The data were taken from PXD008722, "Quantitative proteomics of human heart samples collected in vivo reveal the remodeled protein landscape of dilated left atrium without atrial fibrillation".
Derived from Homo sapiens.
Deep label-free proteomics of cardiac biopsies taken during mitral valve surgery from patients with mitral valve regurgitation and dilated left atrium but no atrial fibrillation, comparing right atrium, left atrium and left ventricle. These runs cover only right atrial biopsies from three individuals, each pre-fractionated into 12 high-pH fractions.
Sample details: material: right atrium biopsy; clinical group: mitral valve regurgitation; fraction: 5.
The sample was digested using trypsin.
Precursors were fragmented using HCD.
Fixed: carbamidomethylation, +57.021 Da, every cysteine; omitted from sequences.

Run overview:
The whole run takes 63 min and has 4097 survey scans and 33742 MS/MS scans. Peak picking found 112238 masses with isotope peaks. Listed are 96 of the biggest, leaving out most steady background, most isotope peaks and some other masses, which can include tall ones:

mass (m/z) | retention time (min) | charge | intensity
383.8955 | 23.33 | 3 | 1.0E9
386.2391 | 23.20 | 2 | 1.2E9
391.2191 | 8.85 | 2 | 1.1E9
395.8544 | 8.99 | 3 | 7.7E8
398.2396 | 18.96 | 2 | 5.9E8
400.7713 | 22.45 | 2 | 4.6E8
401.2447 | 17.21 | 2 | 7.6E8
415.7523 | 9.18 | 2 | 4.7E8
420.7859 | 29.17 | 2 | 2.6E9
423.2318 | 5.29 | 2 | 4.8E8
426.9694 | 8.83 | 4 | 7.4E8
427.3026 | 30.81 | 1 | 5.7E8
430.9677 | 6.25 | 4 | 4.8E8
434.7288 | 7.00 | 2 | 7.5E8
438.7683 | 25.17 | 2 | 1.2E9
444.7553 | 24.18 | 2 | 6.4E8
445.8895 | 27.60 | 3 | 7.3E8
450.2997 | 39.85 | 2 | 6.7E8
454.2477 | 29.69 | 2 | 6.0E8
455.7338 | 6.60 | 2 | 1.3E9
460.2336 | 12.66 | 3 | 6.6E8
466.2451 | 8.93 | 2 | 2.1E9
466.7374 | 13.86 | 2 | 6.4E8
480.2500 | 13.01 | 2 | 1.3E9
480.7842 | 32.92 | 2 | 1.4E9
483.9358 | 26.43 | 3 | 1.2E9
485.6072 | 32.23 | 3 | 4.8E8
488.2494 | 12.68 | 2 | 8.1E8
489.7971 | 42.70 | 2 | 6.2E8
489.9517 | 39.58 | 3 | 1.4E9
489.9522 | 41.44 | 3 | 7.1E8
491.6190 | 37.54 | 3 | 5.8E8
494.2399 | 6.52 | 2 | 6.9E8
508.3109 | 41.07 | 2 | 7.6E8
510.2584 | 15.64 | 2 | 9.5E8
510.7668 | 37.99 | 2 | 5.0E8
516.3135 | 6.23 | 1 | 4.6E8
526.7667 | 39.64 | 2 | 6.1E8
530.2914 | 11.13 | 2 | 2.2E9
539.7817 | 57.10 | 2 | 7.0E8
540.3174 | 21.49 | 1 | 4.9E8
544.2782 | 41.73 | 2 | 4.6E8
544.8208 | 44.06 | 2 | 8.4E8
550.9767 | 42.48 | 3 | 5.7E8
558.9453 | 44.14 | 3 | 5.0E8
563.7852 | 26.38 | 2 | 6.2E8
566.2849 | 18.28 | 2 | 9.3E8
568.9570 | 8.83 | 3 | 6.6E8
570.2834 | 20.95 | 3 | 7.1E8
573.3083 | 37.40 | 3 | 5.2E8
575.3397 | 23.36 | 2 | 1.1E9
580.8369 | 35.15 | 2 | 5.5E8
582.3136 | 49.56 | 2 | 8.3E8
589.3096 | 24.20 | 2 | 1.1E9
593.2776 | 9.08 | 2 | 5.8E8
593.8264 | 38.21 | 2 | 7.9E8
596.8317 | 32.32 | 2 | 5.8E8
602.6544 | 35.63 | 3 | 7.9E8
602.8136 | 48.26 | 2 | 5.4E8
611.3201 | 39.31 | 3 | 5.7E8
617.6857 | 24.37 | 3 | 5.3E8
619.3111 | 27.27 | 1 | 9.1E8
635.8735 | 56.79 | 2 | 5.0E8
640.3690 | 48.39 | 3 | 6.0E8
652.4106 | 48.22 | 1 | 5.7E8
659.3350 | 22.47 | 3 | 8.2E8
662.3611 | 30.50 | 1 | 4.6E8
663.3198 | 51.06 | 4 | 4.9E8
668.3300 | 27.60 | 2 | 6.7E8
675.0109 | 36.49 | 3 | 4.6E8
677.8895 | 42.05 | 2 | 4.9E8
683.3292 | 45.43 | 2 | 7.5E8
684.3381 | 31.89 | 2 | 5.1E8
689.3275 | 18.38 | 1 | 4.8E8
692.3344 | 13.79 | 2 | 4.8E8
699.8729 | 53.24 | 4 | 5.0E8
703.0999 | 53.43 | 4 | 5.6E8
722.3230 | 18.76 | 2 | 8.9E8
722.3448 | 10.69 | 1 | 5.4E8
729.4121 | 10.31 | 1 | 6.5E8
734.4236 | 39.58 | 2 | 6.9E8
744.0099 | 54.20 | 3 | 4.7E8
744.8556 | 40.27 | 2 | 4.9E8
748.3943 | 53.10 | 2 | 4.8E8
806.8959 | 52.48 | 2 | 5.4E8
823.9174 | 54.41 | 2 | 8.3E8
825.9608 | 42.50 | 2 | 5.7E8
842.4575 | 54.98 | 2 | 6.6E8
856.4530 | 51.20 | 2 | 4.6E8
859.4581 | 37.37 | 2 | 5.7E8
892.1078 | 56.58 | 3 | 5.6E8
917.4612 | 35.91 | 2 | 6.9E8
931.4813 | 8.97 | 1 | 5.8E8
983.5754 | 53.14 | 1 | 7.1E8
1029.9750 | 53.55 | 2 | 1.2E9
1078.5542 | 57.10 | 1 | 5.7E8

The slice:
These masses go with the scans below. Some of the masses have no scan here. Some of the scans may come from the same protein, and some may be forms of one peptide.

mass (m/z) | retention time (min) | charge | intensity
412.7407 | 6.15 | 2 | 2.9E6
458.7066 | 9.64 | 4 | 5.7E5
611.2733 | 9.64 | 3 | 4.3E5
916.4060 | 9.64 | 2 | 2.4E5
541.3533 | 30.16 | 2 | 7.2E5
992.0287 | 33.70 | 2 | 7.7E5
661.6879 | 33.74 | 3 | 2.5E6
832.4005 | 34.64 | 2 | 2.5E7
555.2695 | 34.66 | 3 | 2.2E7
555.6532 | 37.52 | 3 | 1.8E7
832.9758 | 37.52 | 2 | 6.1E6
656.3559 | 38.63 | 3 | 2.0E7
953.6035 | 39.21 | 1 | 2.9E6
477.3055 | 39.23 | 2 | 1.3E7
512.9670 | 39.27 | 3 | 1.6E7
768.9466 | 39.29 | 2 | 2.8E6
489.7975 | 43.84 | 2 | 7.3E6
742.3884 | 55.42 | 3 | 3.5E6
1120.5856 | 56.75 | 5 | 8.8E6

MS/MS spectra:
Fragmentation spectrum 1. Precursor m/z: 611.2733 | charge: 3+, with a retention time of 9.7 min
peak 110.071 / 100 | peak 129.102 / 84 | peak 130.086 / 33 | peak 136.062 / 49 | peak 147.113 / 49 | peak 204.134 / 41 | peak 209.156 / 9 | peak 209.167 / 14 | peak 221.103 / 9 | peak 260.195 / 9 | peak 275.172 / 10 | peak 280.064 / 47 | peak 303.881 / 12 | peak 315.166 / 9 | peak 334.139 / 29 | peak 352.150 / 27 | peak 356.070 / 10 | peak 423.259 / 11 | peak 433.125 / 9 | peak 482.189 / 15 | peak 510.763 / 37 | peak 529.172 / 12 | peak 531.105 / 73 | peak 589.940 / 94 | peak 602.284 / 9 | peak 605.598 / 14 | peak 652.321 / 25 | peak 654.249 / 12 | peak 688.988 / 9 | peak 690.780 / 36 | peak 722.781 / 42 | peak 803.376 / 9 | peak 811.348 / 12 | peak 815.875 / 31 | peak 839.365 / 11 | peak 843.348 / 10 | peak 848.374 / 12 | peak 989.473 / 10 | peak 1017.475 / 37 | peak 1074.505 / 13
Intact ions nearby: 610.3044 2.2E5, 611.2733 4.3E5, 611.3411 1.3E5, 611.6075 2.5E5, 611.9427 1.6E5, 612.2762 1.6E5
Possible peptides: {"HM(+15.99)EDYHTDRQDIQK": 0.90}
Assigned peaks: H immonium 110.071, precursor-CH4SO+++ 589.940, y1-H2O 129.102, y1 147.113, b11++ 722.781, y1-NH3 130.086, y10++ 652.321, precursor-NH3+++ 605.598, b4 529.172, y13-NH3++ 839.365, y2 275.172, b13++ 843.348, b2-CH4SO 221.103

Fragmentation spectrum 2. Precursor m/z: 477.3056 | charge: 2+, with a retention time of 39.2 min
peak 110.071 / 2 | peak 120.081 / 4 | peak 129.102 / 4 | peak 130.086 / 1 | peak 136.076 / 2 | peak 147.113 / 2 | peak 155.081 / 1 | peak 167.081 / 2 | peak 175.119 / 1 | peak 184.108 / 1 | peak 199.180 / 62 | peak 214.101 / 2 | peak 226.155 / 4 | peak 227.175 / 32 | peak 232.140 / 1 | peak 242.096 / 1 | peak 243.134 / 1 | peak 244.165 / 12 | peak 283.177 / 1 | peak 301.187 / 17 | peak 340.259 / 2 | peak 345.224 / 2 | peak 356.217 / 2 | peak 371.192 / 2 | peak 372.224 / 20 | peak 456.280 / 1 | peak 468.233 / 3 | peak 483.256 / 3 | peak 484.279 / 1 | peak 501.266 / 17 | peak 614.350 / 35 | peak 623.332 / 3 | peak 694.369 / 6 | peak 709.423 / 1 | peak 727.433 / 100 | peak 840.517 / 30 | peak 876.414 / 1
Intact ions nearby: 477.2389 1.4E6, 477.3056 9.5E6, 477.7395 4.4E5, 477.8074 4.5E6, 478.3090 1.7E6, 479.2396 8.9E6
Possible peptides: {"ILLLEAGPK": 0.99}
Assigned peaks: y7 727.433, a2 199.180, y6 614.350, b2 227.175, y8 840.517, y4 372.224, y3 301.187, y5 501.266, y2 244.165, y1-H2O 129.102, y2-H2O 226.155, y5-H2O 483.256, b3 340.259, y1 147.113, LLE internal 356.217, LEAG internal 371.192, y3-H2O 283.177, y1-NH3 130.086, LE internal 243.134, y7-H2O 709.423, GP internal 155.081

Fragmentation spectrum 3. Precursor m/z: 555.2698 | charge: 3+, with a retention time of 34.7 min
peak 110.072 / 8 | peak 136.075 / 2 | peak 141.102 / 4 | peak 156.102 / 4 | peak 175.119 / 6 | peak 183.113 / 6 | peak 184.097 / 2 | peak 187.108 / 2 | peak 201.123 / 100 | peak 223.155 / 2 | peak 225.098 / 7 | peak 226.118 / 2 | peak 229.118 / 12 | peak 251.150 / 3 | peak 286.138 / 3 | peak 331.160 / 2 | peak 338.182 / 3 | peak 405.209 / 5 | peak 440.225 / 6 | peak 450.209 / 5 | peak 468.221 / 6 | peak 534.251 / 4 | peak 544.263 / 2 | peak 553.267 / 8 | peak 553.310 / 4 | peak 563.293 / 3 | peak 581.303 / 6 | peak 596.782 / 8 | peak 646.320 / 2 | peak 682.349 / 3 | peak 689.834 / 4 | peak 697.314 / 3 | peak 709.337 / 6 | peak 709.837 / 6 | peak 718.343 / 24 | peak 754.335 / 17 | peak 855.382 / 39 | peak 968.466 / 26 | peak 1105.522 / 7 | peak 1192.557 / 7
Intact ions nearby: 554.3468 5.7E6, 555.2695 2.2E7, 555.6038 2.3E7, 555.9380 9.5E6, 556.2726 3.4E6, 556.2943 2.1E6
Possible peptides: {"DLGSVSHLTGYETER": 0.99}
Assigned peaks: a2 201.123, y7 855.382, y8 968.466, y13++ 718.343, y6 754.335, b2 229.118, y10++ 596.782, y9++ 553.267, H immonium 110.072, SH internal 225.098, y9 1105.522, y10 1192.557, y13-NH3++ 709.837, y1 175.119, y13-H2O++ 709.337, y3 405.209, y12++ 689.834, y4 534.251, HL internal 251.150, SHL internal 338.182, y5 697.314, b3 286.138, Y immonium 136.075, y11++ 646.320, SV internal 187.108, HL-CO internal 223.155, GSVS internal 331.160, y9-H2O++ 544.263

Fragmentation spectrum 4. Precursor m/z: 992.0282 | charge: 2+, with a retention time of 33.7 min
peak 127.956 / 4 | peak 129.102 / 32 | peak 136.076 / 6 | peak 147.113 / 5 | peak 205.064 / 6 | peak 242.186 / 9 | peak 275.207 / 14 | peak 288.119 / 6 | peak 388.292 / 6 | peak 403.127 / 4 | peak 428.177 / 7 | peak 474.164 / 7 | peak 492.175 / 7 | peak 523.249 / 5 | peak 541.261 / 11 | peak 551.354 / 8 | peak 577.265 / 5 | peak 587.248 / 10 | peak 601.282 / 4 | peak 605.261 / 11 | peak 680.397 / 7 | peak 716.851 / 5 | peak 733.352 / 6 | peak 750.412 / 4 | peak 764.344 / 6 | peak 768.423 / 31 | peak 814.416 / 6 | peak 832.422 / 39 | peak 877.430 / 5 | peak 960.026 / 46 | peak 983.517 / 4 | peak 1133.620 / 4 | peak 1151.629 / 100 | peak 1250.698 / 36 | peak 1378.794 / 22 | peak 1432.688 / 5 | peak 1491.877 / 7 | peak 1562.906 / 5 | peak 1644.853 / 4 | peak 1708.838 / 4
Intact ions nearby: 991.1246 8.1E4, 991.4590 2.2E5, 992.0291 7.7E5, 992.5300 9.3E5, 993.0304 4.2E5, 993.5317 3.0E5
Possible peptides: {"GM(+15.99)SEALKVPSSTVEYLKK": 0.99}
Assigned peaks: y10 1151.629, precursor-CH4SO++ 960.026, b8 832.422, y11 1250.698, y1-H2O 129.102, b8-CH4SO 768.423, y12 1378.794, y2 275.207, b6-CH4SO 541.261, b6 605.261, b6-H2O 587.248, LK internal 242.186, y4 551.354, b5 492.175, b5-H2O 474.164, y13 1491.877, b5-CH4SO 428.177, y5 680.397, SEA internal 288.119, b7 733.352, b8-H2O 814.416, Y immonium 136.076, b2 205.064, y3 388.292, b14++ 716.851, y14 1562.906, a6 577.265, b14 1432.688, y1 147.113, PSSTVE internal 601.282, y10-H2O 1133.620, precursor-NH3++ 983.517, b16 1708.838, b16-CH4SO 1644.853, b4-H2O 403.127

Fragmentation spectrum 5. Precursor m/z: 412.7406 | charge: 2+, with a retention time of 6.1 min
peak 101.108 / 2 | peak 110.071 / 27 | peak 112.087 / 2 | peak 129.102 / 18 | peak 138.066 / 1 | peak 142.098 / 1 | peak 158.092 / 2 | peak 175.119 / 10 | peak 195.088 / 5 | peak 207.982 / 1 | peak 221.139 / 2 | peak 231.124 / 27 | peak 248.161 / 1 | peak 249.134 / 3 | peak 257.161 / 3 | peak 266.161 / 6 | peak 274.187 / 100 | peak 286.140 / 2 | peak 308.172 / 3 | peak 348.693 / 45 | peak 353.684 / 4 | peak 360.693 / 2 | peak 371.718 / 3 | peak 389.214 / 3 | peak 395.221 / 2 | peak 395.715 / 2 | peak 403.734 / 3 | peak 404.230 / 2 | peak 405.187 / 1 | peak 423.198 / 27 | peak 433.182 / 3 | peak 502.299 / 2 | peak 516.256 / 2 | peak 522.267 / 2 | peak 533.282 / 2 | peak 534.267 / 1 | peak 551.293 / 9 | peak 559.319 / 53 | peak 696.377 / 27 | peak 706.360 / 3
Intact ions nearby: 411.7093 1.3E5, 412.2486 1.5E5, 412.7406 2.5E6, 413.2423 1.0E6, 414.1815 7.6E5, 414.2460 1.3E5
Possible peptides: {"KHGIDVR": 0.99}
Assigned peaks: y2 274.187, y5 559.319, y6++ 348.693, HGID internal 423.198, y6 696.377, H immonium 110.071, y1 175.119, b5 551.293, b2 266.161, HG internal 195.088, y2-NH3 257.161, b2-NH3 249.134, precursor-H2O++ 403.734, HGI internal 308.172, y3 389.214, b5-H2O 533.282, y1-NH3 158.092, y4 502.299, precursor-NH3++ 404.230, a1 101.108, R-NH3 immonium 112.087, GID internal 286.140, b5-NH3 534.267

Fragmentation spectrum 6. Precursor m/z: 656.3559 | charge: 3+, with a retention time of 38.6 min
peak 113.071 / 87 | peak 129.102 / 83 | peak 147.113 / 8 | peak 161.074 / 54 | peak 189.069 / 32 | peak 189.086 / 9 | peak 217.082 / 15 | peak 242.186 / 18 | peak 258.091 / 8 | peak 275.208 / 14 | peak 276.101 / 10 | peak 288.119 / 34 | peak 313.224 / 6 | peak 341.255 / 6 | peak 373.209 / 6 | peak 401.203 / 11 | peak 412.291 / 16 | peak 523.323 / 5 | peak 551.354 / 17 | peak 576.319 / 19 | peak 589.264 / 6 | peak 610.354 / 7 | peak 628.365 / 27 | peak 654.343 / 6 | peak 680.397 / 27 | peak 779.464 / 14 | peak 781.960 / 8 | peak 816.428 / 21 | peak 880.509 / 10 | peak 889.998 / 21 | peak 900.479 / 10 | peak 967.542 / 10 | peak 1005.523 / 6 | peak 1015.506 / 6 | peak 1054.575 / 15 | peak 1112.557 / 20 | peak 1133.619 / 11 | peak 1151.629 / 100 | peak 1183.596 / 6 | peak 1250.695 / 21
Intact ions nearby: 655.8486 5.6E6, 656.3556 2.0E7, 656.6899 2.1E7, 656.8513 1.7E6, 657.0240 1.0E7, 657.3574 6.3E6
Against scan 4, the neutral mass is about 16.00 Da lighter. The peaks in common include scan 4's y1, y2, y4, y5, y10 and y11. Shifted by that mass: scan 4's b2 to 189.069, b6 to 589.264, b8 to 816.428.
Possible peptides: {"GMSEALKVPSSTVEYLKK": 0.99}
Assigned peaks: y10 1151.629, y1-H2O 129.102, a2 161.074, SEA internal 288.119, b2 189.069, y5 680.397, y16++ 889.998, b8 816.428, y11 1250.695, y10++ 576.319, LK internal 242.186, y4 551.354, ALKV internal 412.291, SE internal 217.082, y9 1054.575, y6 779.464, y2 275.208, SEAL internal 401.203, y10-H2O 1133.619, y7 880.509, b3 276.101, y8 967.542, ST internal 189.086, b3-H2O 258.091, y1 147.113, y14++ 781.960, ALK internal 313.224, LKV internal 341.255, b6 589.264

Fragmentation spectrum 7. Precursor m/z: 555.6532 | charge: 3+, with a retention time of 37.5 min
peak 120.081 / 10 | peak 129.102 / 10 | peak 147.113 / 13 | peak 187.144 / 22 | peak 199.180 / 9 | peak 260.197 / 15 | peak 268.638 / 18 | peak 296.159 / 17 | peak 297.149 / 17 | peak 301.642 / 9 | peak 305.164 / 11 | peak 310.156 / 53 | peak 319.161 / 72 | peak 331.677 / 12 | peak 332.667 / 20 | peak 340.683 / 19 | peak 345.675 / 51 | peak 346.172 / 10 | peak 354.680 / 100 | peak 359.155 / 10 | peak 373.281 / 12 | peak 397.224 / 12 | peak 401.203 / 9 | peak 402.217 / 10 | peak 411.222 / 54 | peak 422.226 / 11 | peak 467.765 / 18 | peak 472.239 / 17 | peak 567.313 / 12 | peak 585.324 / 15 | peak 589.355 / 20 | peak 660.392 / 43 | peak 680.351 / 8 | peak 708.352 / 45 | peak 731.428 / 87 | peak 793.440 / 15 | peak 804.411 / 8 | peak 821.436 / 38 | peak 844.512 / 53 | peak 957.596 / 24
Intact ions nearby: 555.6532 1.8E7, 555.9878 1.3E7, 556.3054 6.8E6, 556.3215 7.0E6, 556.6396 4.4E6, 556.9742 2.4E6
Possible peptides: {"QRHNTALLAATDLLK": 0.99}
Assigned peaks: b6++ 354.680, y7 731.428, b5++ 319.161, b7++ 411.222, b5-H2O++ 310.156, y8 844.512, b6-H2O++ 345.675, b6 708.352, y6 660.392, b7 821.436, y9 957.596, y3++ 187.144, y5 589.355, b8++ 467.765, b4++ 268.638, a7 793.440, y2 260.197, y1 147.113, y3 373.281, b3 422.226, y1-H2O 129.102, b7-H2O++ 402.217, AATD internal 359.155, ATDL internal 401.203, b7-NH3 804.411

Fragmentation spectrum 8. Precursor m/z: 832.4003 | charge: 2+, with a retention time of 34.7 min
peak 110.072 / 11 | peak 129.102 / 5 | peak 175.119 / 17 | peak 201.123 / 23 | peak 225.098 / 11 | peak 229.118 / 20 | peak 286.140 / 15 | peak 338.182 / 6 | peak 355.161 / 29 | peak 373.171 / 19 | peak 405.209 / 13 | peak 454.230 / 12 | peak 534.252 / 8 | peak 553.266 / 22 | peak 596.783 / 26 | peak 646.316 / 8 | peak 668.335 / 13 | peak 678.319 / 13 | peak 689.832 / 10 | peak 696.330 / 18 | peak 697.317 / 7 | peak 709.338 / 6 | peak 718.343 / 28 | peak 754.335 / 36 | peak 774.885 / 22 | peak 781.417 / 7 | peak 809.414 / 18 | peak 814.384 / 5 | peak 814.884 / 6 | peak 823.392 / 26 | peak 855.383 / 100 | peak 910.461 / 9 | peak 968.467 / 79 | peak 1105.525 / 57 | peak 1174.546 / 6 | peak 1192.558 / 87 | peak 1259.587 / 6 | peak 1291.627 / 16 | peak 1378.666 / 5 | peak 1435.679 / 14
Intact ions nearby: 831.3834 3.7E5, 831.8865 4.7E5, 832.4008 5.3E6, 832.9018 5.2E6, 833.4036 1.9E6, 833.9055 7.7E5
Same neutral mass as scan 3, in a different charge state and at about the same time. Recurring here: that scan's y8, y9, y9++, y10, y10++, y11++, y12++ and y13++.
Possible peptides: {"DLGSVSHLTGYETER": 0.99}
Assigned peaks: y7 855.383, y10 1192.558, y8 968.467, y9 1105.525, y6 754.335, b4-H2O 355.161, y13++ 718.343, precursor-H2O++ 823.392, y10++ 596.783, a2 201.123, y14++ 774.885, y9++ 553.266, b2 229.118, b4 373.171, b7 696.330, b8 809.414, y1 175.119, y11 1291.627, b3 286.140, y13 1435.679, a7 668.335, y3 405.209, b7-H2O 678.319, b5-H2O 454.230, SH internal 225.098, H immonium 110.072, y12++ 689.832, b9 910.461, y4 534.252, y11++ 646.316, y5 697.317, a8 781.417, b12 1259.587, y13-H2O++ 709.338, SHL internal 338.182, y10-H2O 1174.546, y12 1378.666

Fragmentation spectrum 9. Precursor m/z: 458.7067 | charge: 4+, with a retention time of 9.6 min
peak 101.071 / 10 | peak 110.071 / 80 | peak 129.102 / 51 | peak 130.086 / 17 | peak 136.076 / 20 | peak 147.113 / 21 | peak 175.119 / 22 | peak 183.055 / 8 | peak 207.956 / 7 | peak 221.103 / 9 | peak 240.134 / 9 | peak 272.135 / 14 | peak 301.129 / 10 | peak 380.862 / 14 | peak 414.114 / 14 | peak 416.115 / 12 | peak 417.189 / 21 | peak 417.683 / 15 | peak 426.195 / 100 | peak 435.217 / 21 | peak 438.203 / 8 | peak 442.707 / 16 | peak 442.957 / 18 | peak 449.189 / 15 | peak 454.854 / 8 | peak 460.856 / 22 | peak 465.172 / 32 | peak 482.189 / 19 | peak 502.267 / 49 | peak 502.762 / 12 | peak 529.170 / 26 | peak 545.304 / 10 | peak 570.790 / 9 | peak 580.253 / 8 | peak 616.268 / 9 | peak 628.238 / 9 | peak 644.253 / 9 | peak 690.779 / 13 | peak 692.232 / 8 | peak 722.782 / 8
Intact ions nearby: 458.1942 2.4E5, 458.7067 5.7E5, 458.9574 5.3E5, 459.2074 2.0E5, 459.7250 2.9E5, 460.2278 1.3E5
Same neutral mass as scan 1, at another charge and at about the same time. Shared peaks include that scan's b4, b11++ and y1.
Possible peptides: {"HM(+15.99)EDYHTDRQDIQK": 0.90}
Assigned peaks: H immonium 110.071, y1-H2O 129.102, b4-CH4SO 465.172, b4 529.170, y1 147.113, y10+++ 435.217, Y immonium 136.076, b11+++ 482.189, precursor-CH4SO++++ 13C 442.957, y1-NH3 130.086, precursor-CH4SO++++ 442.707, y9+++ 380.862, Q immonium 101.071, y9++ 570.790, b2-CH4SO 221.103, b5-CH4SO 628.238, b11++ 722.782, b5 692.232

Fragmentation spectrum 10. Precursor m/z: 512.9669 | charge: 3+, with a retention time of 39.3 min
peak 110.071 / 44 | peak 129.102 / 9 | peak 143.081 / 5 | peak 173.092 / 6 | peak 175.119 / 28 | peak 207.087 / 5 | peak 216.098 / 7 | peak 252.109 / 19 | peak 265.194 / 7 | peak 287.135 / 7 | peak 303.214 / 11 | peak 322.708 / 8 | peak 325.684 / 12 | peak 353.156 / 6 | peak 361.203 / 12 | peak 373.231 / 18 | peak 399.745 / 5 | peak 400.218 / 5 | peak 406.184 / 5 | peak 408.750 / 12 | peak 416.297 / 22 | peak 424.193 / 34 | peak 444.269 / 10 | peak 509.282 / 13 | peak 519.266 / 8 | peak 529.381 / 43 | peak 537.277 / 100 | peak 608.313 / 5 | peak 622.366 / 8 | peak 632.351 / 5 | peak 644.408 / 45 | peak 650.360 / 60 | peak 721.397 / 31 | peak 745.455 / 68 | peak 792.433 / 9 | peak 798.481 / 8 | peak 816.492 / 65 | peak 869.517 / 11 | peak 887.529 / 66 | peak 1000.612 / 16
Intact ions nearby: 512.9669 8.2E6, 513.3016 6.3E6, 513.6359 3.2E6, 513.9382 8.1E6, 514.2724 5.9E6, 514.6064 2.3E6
Possible peptides: {"HNTALLAATDLLKR": 0.99}
Assigned peaks: b5 537.277, y6 745.455, y8 887.529, y7 816.492, b6 650.360, y5 644.408, H immonium 110.071, y4 529.381, b4 424.193, b7 721.397, y1 175.119, y3 416.297, b2 252.109, y6++ 373.231, y9 1000.612, a5 509.282, y7++ 408.750, b6++ 325.684, b7++ 361.203, y8-H2O 869.517, y2 303.214, y8++ 444.269, b8 792.433, y5++ 322.708, y7-H2O 798.481, a6 622.366, b5-H2O 519.266, NTA internal 287.135, NT internal 216.098, y4++ 265.194, b3 353.156, TA internal 173.092, b6-H2O 632.351, b4-H2O 406.184, NTAL internal 400.218, y7-H2O++ 399.745, AA internal 143.081

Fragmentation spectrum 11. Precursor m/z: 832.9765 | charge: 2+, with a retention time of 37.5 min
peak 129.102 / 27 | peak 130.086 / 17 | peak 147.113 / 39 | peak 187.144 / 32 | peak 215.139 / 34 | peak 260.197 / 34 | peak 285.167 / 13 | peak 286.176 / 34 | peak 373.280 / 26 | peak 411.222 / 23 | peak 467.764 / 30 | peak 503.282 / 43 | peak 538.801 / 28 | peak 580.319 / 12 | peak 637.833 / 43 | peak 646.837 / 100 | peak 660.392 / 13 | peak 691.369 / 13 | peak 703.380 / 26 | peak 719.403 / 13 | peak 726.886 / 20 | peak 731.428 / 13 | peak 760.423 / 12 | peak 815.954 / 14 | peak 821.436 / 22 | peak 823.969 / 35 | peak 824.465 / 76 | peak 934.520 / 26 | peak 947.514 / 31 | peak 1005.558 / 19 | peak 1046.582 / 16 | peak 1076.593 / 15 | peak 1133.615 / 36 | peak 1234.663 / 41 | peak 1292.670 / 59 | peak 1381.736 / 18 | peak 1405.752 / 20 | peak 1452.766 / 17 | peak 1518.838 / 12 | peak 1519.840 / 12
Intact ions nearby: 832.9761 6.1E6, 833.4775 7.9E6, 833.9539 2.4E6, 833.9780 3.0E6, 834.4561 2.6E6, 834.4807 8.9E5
The same neutral mass as scan 7, in a different charge state and at about the same time. The peaks in common include that scan's b7, b7++, b8++, y1, y2, y3, y6 and y7.
Possible peptides: {"QRHNTALLAATDLLK": 0.99}
Assigned peaks: b12++ 646.837, precursor-NH3++ 824.465, b12 1292.670, b9++ 503.282, b12-H2O++ 637.833, y1 147.113, precursor-H2O++ 823.969, y2 260.197, b8++ 467.764, b10++ 538.801, y1-H2O 129.102, y3 373.280, b8 934.520, b13++ 703.380, b7++ 411.222, b7 821.436, b13 1405.752, b9 1005.558, y1-NH3 130.086, b10 1076.593, b2 285.167, y7 731.428, y6 660.392, b14 13C 1519.840, b14 1518.838, b11-H2O++ 580.319
Probably co-isolated: TLAFTSVDLTNKATGK/2 at m/z 833.95, with b2 215.139, b3 286.176, y7 719.403, y9 947.514, y10 1046.582, y11 1133.615, y12 1234.663, y13 1381.736, y14 1452.766

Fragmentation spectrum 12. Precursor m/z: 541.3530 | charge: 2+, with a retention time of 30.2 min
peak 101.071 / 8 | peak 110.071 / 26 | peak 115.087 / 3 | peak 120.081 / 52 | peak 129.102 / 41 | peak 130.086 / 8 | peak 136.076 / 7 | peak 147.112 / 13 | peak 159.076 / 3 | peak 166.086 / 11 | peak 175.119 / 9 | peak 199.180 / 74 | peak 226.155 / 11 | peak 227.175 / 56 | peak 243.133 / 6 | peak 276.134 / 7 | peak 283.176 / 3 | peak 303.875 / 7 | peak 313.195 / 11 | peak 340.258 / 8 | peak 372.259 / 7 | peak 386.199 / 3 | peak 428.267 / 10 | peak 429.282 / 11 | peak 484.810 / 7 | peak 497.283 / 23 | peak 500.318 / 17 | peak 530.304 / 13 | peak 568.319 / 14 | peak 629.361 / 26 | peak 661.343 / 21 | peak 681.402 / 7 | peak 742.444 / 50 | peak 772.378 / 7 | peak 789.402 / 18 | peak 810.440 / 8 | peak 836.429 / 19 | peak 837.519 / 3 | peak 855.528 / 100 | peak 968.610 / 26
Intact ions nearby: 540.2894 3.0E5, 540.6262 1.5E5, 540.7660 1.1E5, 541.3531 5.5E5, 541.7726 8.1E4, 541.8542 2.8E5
Relative to scan 2, the neutral mass is about 128.09 Da heavier. The peaks in common include scan 2's b2, b3 and y1. Shifted by that mass: scan 2's y2 to 372.259 (y3 here), y3 to 429.282 (y4 here), y4 to 500.318 (y5 here), y5 to 629.361 (y6 here), y6 to 742.444 (y7 here).
Possible peptides: {"ILLLEAGPKK": 0.99}
Assigned peaks: y8 855.528, a2 199.180, b2 227.175, y7 742.444, y1-H2O 129.102, y9 968.610, y6 629.361, y5 500.318, y1 147.112, y4 429.282, PK internal 226.155, y8++ 428.267, b3 340.258, y1-NH3 130.086, y9++ 484.810, y3 372.259, LE internal 243.133, GPK internal 283.176, y8-H2O 837.519

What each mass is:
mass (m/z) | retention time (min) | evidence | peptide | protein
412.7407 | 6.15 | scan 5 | KHGIDVR | AAMDC
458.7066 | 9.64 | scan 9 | HM(+15.99)EDYHTDRQDIQK | ARHGEF7
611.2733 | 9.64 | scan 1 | HM(+15.99)EDYHTDRQDIQK | ARHGEF7
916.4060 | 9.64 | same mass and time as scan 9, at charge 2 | HM(+15.99)EDYHTDRQDIQK | ARHGEF7
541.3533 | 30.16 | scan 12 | ILLLEAGPKK | COQ6
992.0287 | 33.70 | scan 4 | GM(+15.99)SEALKVPSSTVEYLKK | AAMDC
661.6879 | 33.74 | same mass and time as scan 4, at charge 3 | GM(+15.99)SEALKVPSSTVEYLKK | AAMDC
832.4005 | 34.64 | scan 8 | DLGSVSHLTGYETER | COQ6
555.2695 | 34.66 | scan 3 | DLGSVSHLTGYETER | COQ6
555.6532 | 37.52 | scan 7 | QRHNTALLAATDLLK | COQ6
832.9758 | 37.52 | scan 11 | QRHNTALLAATDLLK | COQ6
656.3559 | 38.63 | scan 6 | GMSEALKVPSSTVEYLKK | AAMDC
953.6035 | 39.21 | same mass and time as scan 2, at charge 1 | ILLLEAGPK | COQ6
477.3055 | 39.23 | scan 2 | ILLLEAGPK | COQ6
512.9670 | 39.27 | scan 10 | HNTALLAATDLLKR | COQ6
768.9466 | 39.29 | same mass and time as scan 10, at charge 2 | HNTALLAATDLLKR | COQ6
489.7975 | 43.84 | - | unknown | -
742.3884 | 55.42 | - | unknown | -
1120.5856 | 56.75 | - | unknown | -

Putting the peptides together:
- Scans 2, 3, 7, 8, 10, 11 and 12: 5 peptides of Ubiquinone biosynthesis monooxygenase COQ6, mitochondrial (COQ6, Q9Y2Z9). These scans cover residues 65-74 and 402-432 of its 468 residues.
- Scans 4, 5 and 6: 2 peptides of Mth938 domain-containing protein (AAMDC, Q9H7C9). These scans cover residues 70-93 of its 122 residues.